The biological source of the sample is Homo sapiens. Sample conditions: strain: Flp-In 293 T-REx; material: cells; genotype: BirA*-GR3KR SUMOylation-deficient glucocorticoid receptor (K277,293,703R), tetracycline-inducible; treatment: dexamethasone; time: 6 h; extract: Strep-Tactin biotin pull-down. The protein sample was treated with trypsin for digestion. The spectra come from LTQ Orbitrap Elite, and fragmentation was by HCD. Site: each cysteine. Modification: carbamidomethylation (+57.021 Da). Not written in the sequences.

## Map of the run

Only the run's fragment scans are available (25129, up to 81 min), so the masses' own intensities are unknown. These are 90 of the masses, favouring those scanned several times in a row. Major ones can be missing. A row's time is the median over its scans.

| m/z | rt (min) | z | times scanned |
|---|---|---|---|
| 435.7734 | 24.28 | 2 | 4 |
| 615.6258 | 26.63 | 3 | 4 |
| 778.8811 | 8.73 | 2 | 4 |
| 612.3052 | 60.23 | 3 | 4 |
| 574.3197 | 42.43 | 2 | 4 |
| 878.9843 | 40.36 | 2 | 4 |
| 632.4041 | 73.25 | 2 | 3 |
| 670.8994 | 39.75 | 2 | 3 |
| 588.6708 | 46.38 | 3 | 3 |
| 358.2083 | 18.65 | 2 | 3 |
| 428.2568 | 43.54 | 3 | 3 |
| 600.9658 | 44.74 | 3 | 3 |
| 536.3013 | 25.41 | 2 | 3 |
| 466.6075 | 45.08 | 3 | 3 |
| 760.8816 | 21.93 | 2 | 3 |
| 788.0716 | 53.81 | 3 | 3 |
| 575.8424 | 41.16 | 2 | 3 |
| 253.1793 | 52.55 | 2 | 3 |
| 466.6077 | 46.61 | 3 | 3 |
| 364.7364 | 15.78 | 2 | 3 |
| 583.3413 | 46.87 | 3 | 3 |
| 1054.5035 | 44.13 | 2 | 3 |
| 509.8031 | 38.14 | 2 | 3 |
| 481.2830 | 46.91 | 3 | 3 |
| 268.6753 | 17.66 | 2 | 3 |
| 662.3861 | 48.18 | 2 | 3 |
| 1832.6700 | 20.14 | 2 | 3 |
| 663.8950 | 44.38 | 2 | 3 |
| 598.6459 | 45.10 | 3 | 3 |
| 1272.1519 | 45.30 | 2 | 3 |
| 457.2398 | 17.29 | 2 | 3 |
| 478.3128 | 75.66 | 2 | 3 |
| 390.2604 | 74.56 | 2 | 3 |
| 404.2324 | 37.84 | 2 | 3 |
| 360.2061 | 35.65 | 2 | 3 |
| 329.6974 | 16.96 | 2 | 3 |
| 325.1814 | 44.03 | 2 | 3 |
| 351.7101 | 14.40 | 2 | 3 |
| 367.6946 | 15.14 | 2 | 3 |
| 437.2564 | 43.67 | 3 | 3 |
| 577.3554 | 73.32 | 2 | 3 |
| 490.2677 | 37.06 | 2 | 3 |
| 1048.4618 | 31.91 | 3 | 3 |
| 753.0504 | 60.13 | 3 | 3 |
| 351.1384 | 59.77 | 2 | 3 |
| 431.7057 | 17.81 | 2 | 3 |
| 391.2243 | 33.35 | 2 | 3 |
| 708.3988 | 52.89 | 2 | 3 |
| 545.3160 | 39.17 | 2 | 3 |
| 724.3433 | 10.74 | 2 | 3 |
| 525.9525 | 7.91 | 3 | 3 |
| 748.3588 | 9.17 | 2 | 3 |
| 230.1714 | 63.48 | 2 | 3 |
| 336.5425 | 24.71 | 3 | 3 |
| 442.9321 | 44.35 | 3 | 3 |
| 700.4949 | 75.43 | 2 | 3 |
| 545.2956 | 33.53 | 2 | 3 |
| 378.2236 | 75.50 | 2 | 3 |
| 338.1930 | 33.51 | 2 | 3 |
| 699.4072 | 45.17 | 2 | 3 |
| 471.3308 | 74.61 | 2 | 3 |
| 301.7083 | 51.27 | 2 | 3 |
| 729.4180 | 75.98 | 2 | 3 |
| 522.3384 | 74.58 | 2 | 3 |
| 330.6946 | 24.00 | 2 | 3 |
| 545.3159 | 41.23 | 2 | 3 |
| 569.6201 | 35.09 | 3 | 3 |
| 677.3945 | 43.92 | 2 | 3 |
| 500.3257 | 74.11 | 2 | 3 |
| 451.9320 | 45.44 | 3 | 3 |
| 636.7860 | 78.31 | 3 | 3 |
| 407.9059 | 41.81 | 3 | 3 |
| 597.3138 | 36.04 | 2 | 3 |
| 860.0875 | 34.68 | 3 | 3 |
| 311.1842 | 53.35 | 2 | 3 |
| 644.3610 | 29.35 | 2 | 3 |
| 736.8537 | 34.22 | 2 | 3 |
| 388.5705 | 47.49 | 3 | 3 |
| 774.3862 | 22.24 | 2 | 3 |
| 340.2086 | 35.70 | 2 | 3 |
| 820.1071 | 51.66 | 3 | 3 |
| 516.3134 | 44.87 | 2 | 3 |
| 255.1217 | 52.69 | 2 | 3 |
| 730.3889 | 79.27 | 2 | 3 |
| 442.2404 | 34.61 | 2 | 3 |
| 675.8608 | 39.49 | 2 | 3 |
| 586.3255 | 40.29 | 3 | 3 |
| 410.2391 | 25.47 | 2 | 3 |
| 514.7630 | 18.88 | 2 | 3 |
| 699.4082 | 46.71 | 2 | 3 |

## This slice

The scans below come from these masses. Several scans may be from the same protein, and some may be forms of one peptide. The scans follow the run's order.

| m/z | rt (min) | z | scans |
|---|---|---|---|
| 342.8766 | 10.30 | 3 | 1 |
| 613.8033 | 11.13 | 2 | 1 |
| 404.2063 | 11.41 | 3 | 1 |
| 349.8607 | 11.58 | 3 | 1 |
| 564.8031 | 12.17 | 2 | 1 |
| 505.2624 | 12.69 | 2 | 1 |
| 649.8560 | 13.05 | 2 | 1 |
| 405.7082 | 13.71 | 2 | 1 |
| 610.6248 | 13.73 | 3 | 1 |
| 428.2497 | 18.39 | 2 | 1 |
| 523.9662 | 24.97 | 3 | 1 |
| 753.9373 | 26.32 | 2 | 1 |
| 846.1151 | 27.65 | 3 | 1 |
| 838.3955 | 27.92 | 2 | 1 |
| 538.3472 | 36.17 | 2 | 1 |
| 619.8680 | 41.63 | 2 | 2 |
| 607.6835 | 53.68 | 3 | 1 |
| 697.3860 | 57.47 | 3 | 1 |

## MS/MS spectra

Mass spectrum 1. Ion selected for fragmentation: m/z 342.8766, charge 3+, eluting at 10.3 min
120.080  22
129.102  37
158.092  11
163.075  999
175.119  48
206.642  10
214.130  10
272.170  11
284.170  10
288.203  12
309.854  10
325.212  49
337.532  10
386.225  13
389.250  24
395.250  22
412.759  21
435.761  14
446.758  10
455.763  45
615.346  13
Ion assignments: y1 +R (175.119), y2 +L (288.203), y3 +T (389.250), y5 +PE (615.346), y6^2+ +R (386.225), y7^3+ +R (309.854), b3^2+ +VRR (206.642), y1-NH3 (158.092), y7-NH3^2+ (455.763), b2-NH3^2+ (120.080), b3-NH3 (395.250)
Candidate sequences:
#1 VRRPETLR	firm
Protein: Nipped-B-like protein (NIPBL, Q6KC79)

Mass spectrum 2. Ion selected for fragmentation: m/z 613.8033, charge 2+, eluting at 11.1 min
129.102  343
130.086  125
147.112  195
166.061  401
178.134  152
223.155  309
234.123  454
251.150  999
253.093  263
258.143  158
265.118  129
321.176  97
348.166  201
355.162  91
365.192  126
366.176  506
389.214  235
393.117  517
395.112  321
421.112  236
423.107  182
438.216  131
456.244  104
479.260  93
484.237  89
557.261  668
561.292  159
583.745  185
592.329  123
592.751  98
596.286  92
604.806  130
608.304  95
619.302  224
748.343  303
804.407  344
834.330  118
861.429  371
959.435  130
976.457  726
Ion assignments: y1 +K (147.112), y3 +NQ (389.214), y5 +TE (619.302), y6 +E (748.343), y7 +I (861.429), y8 +D (976.457), y9^2+ +H (557.261), b2 +LH (251.150), b3 +D (366.176), b4 +I (479.260), b5 +E (608.304), y1-H2O (129.102), y1-NH3 (130.086), y2-NH3 (258.143), y8-NH3 (959.435), b3-H2O (348.166), a2 (223.155), HD internal (253.093)
Candidate sequences:
#1 LHDIETENQK	firm
Protein: Homeobox protein cut-like 1 (CUX1, P39880)

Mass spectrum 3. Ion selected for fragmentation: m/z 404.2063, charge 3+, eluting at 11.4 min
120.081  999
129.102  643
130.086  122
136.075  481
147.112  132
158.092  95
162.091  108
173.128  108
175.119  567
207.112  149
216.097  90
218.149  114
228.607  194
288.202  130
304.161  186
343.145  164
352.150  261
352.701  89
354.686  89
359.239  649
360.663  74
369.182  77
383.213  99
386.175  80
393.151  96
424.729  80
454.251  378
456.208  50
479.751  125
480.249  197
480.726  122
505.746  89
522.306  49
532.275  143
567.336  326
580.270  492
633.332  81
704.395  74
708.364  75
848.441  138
Ion assignments: y1 +R (175.119), y3 +AH (383.213), y4 +A (454.251), y5 +L (567.336), y6 +H (704.395), y6^2+ (352.701), y8 +GS (848.441), y8^2+ (424.729), y10^2+ +SQ (532.275), y1-NH3 (158.092), y9-H2O^2+ (479.751), y9-NH3^2+ (480.249), a2 (207.112), SQ internal (216.097), imm. F (120.081)
Candidate sequences:
#1 FSQGSHLAAHR	firm
Protein: DNA-binding protein REPIN1 (REPIN1, Q9BWE0)

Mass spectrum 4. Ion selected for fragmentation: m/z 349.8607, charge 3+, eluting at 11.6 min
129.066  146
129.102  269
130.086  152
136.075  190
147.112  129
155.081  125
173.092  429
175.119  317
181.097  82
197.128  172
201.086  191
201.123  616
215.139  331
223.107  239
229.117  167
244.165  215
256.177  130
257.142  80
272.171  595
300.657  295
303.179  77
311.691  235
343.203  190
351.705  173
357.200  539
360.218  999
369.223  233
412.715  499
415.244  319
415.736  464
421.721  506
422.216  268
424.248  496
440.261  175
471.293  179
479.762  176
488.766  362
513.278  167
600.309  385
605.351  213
Ion assignments: y1 +R (175.119), y2 +P (272.171), y3 +P (369.223), y5^2+ +PR (311.691), y6^2+ +P (360.218), y7^2+ +Q (424.248), y8^2+ +E (488.766), b2 +AE (201.086), y5-NH3 (605.351), y5-NH3^2+ (303.179), y6-NH3^2+ (351.705), y7-NH3^2+ (415.736), y8-H2O^2+ (479.762), a2 (173.092)
Candidate sequences:
#1 AEQPPRPPR	firm
Protein: Ubinuclein-2 (UBN2, Q6ZU65)

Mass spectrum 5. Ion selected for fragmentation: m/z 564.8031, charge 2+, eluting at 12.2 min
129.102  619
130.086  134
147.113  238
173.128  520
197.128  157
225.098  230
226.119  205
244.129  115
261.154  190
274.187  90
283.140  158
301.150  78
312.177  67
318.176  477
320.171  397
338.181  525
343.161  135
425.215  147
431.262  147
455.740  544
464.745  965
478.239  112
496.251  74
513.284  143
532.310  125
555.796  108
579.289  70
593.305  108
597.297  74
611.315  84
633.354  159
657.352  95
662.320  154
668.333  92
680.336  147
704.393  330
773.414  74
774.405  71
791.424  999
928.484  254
Ion assignments: y1 +K (147.113), y2 +N (261.154), y3 +G (318.176), y4 +I (431.262), y5 +T (532.310), y6 +T (633.354), y7 +A (704.393), y8 +S (791.424), y9 +H (928.484), y9^2+ (464.745), b3 +SLH (338.181), b4 +S (425.215), b5 +A (496.251), b6 +T (597.297), y1-H2O (129.102), y1-NH3 (130.086), y2-NH3 (244.129), y3-NH3 (301.150), y8-H2O (773.414), y8-NH3 (774.405), y9-H2O^2+ (455.740), b3-H2O (320.171), b5-H2O (478.239), b6-H2O (579.289), b7-H2O (680.336), a2 (173.128), precursor-H2O^2+ (555.796), HS internal (225.098)
Candidate sequences:
#1 SLHSATTIGNK	firm
Protein: Host cell factor 1 (HCFC1, P51610)

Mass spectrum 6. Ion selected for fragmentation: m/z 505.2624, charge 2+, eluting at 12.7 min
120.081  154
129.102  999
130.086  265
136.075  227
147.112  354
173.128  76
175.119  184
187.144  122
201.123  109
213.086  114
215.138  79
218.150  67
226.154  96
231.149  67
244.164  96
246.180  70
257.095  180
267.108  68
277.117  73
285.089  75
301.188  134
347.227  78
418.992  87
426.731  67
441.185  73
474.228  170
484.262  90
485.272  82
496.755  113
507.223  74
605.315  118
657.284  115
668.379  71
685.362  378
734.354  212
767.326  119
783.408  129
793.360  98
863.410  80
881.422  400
Ion assignments: y1 +K (147.112), y2 +V (246.180), y3 +T (347.227), y5 +EE (605.315), y6 +E (734.354), y7 +F (881.422), b7 (863.410), y1-H2O (129.102), y1-NH3 (130.086), imm. F (120.081)
Candidate sequences:
#1 KFEEETVK	firm
Protein: Eukaryotic translation initiation factor 5B (EIF5B, O60841)

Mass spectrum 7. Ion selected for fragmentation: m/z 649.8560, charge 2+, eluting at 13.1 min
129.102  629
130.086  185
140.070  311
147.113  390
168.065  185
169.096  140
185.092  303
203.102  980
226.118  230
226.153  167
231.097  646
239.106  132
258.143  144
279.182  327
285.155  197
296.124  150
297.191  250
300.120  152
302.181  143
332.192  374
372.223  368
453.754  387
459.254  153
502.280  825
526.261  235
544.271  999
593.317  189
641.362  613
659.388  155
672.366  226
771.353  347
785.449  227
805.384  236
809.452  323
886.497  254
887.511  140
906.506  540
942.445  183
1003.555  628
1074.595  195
Ion assignments: y1 +K (147.113), y3 +GQ (332.192), y5 +PD (544.271), y6 +K (672.366), y7 +L (785.449), y8 +T (886.497), y11^2+ +GNQ (593.317), b3 +LGN (285.155), y1-H2O (129.102), y1-NH3 (130.086), y2-NH3 (258.143), y5-H2O (526.261)
Candidate sequences:
#1 LGNQTLKPDGQK	firm
Protein: Protein lin-54 homolog (LIN54, Q6MZP7)

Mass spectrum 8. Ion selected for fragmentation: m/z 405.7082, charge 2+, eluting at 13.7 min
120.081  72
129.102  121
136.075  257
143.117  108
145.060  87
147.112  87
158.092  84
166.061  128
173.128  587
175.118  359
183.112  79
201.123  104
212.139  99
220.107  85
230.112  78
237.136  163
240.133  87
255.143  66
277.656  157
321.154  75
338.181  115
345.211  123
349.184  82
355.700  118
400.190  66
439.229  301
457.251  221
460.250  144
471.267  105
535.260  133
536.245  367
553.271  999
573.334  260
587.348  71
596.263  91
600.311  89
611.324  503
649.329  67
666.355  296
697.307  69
Ion assignments: y1 +R (175.118), y2 +Y (338.181), y3 +T (439.229), y4 +N (553.271), y5 +L (666.355), b2 +GS (145.060), y1-NH3 (158.092), y2-NH3 (321.154), y4-H2O (535.260), y4-NH3 (536.245), y5-NH3 (649.329), b3-H2O (240.133), SL-CO internal (173.128), SL-H2O internal (183.112), SL internal (201.123), imm. Y (136.075)
Candidate sequences:
#1 GSLNTYR	firm
Protein: Transcription initiation factor IIA subunit 2 (GTF2A2, P52657)

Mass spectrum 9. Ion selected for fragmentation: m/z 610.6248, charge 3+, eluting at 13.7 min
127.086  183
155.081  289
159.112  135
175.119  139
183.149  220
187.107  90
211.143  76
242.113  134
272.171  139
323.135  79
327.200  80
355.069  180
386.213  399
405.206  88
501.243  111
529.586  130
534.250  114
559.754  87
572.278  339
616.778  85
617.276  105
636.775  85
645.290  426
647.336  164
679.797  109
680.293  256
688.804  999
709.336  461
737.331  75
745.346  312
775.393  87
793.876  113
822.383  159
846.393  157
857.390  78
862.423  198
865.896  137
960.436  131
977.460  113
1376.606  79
Ion assignments: y1 +R (175.119), y2 +P (272.171), y3 +N (386.213), y4 +D (501.243), y5 +A (572.278), y6 +H (709.336), y7 +H (846.393), y8 +N (960.436), y10^2+ +SA (559.754), y11^2+ +N (616.778), y12^2+ +G (645.290), y13 +S (1376.606), y13^2+ (688.804), y14^2+ +L (745.346), y15^2+ +P (793.876), y15^3+ (529.586), y16^2+ +G (822.383), y17^2+ +S (865.896), b2 +VS (187.107), y12-NH3^2+ (636.775), y13-H2O^2+ (679.797), y13-NH3^2+ (680.293), y17-NH3^2+ (857.390), a2 (159.112), GP-CO internal (127.086), GP internal (155.081), PL-CO internal (183.149), PL internal (211.143), SGP internal (242.113), y11^2+ 13C (617.276)
Candidate sequences:
#1 VSGPLSGNSANHHADNPR	firm
Protein: Nipped-B-like protein (NIPBL, Q6KC79)

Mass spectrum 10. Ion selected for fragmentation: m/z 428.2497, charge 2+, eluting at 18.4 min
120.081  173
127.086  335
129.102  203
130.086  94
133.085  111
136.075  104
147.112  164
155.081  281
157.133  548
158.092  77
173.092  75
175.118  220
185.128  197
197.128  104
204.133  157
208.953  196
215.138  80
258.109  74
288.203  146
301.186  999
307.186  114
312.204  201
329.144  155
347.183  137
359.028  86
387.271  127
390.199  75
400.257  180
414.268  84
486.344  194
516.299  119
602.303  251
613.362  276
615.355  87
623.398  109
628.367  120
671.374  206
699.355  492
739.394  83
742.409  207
Ion assignments: y1 +K (147.112), y2 +G (204.133), y3 +P (301.186), y4 +L (414.268), y6 +EQ (671.374), y7 +A (742.409), b2 +LA (185.128), y1-H2O (129.102), y1-NH3 (130.086), a2 (157.133), AEQ internal (329.144)
Candidate sequences:
#1 LAEQLPGK	firm
Protein: Zinc fingers and homeoboxes protein 3 (ZHX3, Q9H4I2)

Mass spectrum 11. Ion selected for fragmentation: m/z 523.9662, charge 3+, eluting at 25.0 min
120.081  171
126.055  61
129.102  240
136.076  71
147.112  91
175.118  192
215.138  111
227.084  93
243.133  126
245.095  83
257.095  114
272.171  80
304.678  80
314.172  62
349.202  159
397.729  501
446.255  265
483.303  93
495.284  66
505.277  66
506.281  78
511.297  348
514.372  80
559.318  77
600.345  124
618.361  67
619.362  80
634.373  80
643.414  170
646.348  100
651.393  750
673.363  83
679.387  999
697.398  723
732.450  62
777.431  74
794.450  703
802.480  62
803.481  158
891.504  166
Ion assignments: y1 +R (175.118), y2 +P (272.171), y5 +SQL (600.345), y6 +P (697.398), y6^2+ (349.202), y7 +P (794.450), y7^2+ (397.729), y8 +P (891.504), y8^2+ (446.255), b5 (511.297), b6^2+ +P (304.678), b7 +A (679.387), y7-NH3 (777.431), a5 (483.303), a7 (651.393)
Candidate sequences:
#1 RPGSLPAPPPSQLPR	firm
Protein: Homeobox protein cut-like 1 (CUX1, P39880)

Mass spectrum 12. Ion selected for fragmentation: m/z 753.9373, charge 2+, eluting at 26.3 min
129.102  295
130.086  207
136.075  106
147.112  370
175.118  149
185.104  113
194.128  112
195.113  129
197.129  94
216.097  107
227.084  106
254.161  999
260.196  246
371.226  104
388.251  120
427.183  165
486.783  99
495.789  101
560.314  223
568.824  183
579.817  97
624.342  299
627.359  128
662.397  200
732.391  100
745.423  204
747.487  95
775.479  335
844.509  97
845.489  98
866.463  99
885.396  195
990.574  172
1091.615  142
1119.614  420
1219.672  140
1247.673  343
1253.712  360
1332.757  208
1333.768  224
Ion assignments: y1 +K (147.112), y2 +I (260.196), y3 +Q (388.251), y6 +SQE (732.391), y11 (1253.712), y11^2+ (627.359), b2 +PR (254.161), b6 (662.397), b7 +L (775.479), b9 +SQ (990.574), b9^2+ (495.789), b10 +E (1119.614), b10^2+ (560.314), b11 +Q (1247.673), b11^2+ (624.342), y1-H2O (129.102), y1-NH3 (130.086), y3-NH3 (371.226), b8-H2O (844.509), b9-H2O^2+ (486.783), a7 (747.487), a10 (1091.615), a11 (1219.672), precursor-NH3^2+ (745.423), PP internal (195.113), SQ internal (216.097)
Candidate sequences:
#1 PRPPTLLSQEQIK	firm
Protein: Eukaryotic translation initiation factor 3 subunit B (EIF3B, P55884)

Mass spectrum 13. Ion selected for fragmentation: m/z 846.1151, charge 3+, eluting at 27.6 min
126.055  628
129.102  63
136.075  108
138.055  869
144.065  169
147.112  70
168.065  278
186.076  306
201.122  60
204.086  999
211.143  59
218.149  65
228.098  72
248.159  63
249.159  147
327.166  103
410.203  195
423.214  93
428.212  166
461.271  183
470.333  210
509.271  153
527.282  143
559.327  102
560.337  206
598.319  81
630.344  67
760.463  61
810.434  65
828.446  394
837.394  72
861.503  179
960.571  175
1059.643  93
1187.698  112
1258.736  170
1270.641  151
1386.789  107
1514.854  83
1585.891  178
Ion assignments: none made
Candidate sequences: unassigned

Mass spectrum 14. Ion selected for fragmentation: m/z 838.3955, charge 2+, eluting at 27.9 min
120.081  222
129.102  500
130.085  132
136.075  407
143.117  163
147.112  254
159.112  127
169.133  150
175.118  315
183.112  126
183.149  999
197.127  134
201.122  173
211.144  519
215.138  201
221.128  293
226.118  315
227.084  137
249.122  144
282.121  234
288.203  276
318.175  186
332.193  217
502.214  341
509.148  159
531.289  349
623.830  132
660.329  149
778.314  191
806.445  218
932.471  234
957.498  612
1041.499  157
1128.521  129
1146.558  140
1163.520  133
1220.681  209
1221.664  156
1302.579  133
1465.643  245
Ion assignments: y1 +K (147.112), y3 +NG (318.175), y6 +GGV (531.289), y7 +E (660.329), y10 +PSL (957.498), y13 +DDD (1302.579), y14 +Y (1465.643), b2 +PI (211.144), y1-H2O (129.102), y1-NH3 (130.085), a2 (183.149), SL-H2O internal (183.112), SL internal (201.122), YDDD internal (509.148), imm. Y (136.075)
Candidate sequences:
#1 PIYDDDPSLEGGVNGK	good
Protein: DNA (cytosine-5)-methyltransferase 1 (DNMT1, P26358)

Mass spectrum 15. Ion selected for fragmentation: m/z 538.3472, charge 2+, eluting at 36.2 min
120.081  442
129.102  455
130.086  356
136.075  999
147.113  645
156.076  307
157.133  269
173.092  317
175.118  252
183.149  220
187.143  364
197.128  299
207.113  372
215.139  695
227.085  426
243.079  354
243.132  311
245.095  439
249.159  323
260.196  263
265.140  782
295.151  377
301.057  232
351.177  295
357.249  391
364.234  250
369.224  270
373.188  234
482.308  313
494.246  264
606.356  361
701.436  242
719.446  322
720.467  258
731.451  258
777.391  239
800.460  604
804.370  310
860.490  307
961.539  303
Ion assignments: y1 +K (147.113), y2 +I (260.196), y3 +P (357.249), y6 +HLL (720.467), b2 +EL (243.132), b5 +IHL (606.356), b6 +L (719.446), y1-H2O (129.102), y1-NH3 (130.086), b6-H2O (701.436), a2 (215.139), LIH internal (364.234)
Candidate sequences:
#1 ELIHLLPIK	firm
Protein: Nucleolar complex protein 3 homolog (NOC3L, Q8WTT2)

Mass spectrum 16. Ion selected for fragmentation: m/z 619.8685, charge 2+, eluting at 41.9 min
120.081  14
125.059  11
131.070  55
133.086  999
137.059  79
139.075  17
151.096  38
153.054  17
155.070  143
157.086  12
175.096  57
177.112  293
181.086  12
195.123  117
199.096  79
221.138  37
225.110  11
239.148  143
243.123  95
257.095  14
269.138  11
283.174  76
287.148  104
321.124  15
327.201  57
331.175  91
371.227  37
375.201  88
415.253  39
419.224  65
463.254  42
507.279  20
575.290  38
Ion assignments: none made
Candidate sequences: unassigned

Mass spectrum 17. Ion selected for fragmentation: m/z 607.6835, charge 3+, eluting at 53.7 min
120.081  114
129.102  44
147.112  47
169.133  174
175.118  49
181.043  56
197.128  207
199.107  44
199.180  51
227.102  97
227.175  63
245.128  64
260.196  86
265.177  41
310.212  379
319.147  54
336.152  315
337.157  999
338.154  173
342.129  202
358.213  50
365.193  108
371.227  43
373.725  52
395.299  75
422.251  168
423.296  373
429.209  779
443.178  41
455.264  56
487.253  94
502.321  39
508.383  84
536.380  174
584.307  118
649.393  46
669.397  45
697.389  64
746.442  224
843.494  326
Ion assignments: y1 +K (147.112), y2 +L (260.196), y4 +LE (502.321), y5 +F (649.393), y6 +P (746.442), y6^2+ (373.725), y7 +P (843.494), y7^2+ (422.251), b2 +PV (197.128), b3 +I (310.212), b4 +L (423.296), b5 +L (536.380), y1-H2O (129.102), y3-H2O (371.227), a2 (169.133), a4 (395.299), a5 (508.383), PED internal (342.129), PFL internal (358.213), PEDT internal (443.178), PPFL internal (455.264), PFLE internal (487.253), PPFLE internal (584.307), PPFLEL internal (697.389), imm. F (120.081)
Candidate sequences:
#1 PVILLPEDTPPFLELK	firm
Protein: DNA mismatch repair protein Msh6 (MSH6, P52701)

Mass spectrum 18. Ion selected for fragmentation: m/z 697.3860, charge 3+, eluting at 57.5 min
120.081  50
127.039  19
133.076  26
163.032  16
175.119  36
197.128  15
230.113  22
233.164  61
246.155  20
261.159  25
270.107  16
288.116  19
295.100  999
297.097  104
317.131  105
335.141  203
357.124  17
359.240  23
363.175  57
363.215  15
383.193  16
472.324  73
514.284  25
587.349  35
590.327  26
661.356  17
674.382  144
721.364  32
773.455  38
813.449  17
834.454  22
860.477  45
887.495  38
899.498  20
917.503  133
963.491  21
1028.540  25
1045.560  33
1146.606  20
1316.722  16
Ion assignments: y1 +R (175.119), y2 +A (246.155), y3 +L (359.240), y4 +L (472.324), y5 +D (587.349), y6 +S (674.382), y7 +V (773.455), y8 +S (860.477), y9 +G (917.503), y10 +Q (1045.560), y11 +T (1146.606), y13 +GL (1316.722), b2 +LF (261.159), b6 (661.356), y9-H2O (899.498), y10-NH3 (1028.540), y10-H2O^2+ (514.284), b8-H2O (813.449), a2 (233.164), GET-H2O internal (270.107), GET internal (288.116), imm. F (120.081)
Candidate sequences:
#1 LFGETILGLTQGSVSDLLAR	firm
Protein: Homeobox protein cut-like 1 (CUX1, P39880)

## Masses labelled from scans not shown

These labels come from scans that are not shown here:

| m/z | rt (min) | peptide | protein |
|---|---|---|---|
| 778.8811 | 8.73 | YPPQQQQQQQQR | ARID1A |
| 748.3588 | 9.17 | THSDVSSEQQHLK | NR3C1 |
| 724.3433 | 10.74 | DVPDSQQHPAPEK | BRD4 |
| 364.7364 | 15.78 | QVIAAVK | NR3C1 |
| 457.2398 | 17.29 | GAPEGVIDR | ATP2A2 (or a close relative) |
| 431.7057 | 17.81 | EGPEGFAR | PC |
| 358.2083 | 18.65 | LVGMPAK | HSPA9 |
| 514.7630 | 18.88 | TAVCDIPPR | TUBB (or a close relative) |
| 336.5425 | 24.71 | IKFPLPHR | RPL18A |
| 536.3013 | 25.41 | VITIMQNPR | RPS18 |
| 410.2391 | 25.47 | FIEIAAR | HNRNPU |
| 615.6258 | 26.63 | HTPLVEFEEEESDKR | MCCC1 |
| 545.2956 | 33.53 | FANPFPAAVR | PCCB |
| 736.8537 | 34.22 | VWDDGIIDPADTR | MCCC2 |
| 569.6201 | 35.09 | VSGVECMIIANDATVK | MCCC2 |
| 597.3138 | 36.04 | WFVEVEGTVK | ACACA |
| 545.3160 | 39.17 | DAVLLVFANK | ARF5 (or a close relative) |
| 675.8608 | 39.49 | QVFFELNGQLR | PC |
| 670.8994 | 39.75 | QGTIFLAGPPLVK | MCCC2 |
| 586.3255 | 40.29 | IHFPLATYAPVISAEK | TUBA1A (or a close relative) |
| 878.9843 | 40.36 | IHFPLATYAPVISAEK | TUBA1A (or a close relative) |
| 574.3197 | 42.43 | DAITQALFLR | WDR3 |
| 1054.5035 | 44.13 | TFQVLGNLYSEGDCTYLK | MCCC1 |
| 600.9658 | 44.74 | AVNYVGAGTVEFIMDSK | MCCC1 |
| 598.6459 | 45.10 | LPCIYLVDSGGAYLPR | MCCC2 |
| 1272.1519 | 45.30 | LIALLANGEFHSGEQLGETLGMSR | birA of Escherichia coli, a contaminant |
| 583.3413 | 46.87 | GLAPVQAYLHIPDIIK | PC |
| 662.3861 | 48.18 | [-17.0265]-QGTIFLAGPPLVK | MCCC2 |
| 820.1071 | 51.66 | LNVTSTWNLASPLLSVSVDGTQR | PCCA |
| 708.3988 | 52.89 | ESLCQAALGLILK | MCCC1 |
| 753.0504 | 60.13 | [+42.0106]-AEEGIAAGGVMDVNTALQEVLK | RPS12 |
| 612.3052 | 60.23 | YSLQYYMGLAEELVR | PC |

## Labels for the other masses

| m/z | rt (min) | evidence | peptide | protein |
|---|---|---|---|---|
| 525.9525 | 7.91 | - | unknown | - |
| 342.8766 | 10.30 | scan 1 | VRRPETLR | NIPBL |
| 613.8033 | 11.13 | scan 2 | LHDIETENQK | CUX1 |
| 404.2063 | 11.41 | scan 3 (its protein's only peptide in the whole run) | FSQGSHLAAHR | REPIN1 (rests on one peptide) |
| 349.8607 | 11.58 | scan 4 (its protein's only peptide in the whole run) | AEQPPRPPR | UBN2 (rests on one peptide) |
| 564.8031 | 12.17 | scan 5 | SLHSATTIGNK | HCFC1 |
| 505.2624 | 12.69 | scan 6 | KFEEETVK | EIF5B |
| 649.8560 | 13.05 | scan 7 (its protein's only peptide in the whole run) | LGNQTLKPDGQK | LIN54 (rests on one peptide) |
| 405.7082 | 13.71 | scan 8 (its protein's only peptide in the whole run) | GSLNTYR | GTF2A2 (rests on one peptide) |
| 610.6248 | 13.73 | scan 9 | VSGPLSGNSANHHADNPR | NIPBL |
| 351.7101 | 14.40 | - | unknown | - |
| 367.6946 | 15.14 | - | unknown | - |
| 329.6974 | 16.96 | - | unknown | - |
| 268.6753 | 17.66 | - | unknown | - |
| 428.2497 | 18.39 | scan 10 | LAEQLPGK | ZHX3 |
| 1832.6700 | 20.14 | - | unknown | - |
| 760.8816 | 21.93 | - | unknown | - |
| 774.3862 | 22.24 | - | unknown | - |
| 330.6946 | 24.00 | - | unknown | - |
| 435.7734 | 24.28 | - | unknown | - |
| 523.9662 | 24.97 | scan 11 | RPGSLPAPPPSQLPR | CUX1 |
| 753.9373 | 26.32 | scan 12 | PRPPTLLSQEQIK | EIF3B |
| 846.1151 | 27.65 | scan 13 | unknown | - |
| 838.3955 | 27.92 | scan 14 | PIYDDDPSLEGGVNGK | DNMT1 |
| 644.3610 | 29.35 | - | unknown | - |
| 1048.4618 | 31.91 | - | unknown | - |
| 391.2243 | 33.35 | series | probably an ethoxylated polymer, one of a series 44.026 Da apart in neutral mass | - |
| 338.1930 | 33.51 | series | probably an ethoxylated polymer, one of a series 44.026 Da apart in neutral mass | - |
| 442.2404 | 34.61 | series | probably an ethoxylated polymer, one of a series 44.026 Da apart in neutral mass | - |
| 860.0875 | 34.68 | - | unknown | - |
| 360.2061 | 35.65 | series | probably an ethoxylated polymer, one of a series 44.026 Da apart in neutral mass | - |
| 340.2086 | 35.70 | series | probably an ethoxylated polymer, one of a series 44.026 Da apart in neutral mass | - |
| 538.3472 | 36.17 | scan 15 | ELIHLLPIK | NOC3L |
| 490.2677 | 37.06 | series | probably an ethoxylated polymer, one of a series 44.026 Da apart in neutral mass | - |
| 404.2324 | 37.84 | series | probably an ethoxylated polymer, one of a series 44.026 Da apart in neutral mass | - |
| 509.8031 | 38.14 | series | probably an ethoxylated polymer, one of a series 44.026 Da apart in neutral mass | - |
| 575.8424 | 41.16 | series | probably an ethoxylated polymer, one of a series 44.026 Da apart in neutral mass | - |
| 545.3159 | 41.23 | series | probably an ethoxylated polymer, one of a series 44.026 Da apart in neutral mass | - |
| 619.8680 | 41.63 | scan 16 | probably an ethoxylated polymer, one of a series 44.026 Da apart in neutral mass | - |
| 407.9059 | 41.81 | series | probably an ethoxylated polymer, one of a series 44.026 Da apart in neutral mass | - |
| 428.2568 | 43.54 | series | probably an ethoxylated polymer, one of a series 44.026 Da apart in neutral mass | - |
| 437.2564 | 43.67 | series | probably an ethoxylated polymer, one of a series 44.026 Da apart in neutral mass | - |
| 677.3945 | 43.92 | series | probably an ethoxylated polymer, one of a series 44.026 Da apart in neutral mass | - |
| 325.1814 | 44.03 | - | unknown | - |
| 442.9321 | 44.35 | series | probably an ethoxylated polymer, one of a series 44.026 Da apart in neutral mass | - |
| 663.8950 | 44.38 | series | probably an ethoxylated polymer, one of a series 44.026 Da apart in neutral mass | - |
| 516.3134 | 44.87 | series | probably an ethoxylated polymer, one of a series 44.026 Da apart in neutral mass | - |
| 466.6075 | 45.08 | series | probably an ethoxylated polymer, one of a series 44.026 Da apart in neutral mass | - |
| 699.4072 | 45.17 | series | probably an ethoxylated polymer, one of a series 44.026 Da apart in neutral mass | - |
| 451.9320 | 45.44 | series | probably an ethoxylated polymer, one of a series 44.026 Da apart in neutral mass | - |
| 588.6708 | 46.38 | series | probably an ethoxylated polymer, one of a series 44.026 Da apart in neutral mass | - |
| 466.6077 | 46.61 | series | probably an ethoxylated polymer, one of a series 44.026 Da apart in neutral mass | - |
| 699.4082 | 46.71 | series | probably an ethoxylated polymer, one of a series 44.026 Da apart in neutral mass | - |
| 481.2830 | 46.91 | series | probably an ethoxylated polymer, one of a series 44.026 Da apart in neutral mass | - |
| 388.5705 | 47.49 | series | probably an ethoxylated polymer, one of a series 44.026 Da apart in neutral mass | - |
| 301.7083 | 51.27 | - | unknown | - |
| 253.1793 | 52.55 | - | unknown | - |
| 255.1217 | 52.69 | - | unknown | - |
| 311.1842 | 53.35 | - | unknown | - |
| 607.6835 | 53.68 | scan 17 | PVILLPEDTPPFLELK | MSH6 |
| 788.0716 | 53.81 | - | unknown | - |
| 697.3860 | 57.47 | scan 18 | LFGETILGLTQGSVSDLLAR | CUX1 |
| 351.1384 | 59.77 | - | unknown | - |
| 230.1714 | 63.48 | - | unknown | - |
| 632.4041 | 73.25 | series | probably an ethoxylated polymer, one of a series 44.026 Da apart in neutral mass | - |
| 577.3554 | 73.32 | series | probably an ethoxylated polymer, one of a series 44.026 Da apart in neutral mass | - |
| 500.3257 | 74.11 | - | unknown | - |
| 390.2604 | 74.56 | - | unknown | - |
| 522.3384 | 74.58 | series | probably an ethoxylated polymer, one of a series 44.026 Da apart in neutral mass | - |
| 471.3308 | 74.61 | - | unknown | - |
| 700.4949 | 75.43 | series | probably an ethoxylated polymer, one of a series 44.026 Da apart in neutral mass | - |
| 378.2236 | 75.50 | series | probably an ethoxylated polymer, one of a series 44.026 Da apart in neutral mass | - |
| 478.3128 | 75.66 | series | probably an ethoxylated polymer, one of a series 44.026 Da apart in neutral mass | - |
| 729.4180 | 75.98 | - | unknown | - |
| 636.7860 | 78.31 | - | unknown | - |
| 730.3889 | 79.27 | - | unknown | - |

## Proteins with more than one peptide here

- Scans 1 and 9: 2 peptides of Nipped-B-like protein (NIPBL, Q6KC79). These scans cover residues 223-240 and 840-847 of its 2804 residues.
- Scans 2, 11 and 18: 3 peptides of Homeobox protein cut-like 1 (CUX1, P39880). These scans cover residues 108-117, 422-436 and 1148-1167 of its 1505 residues.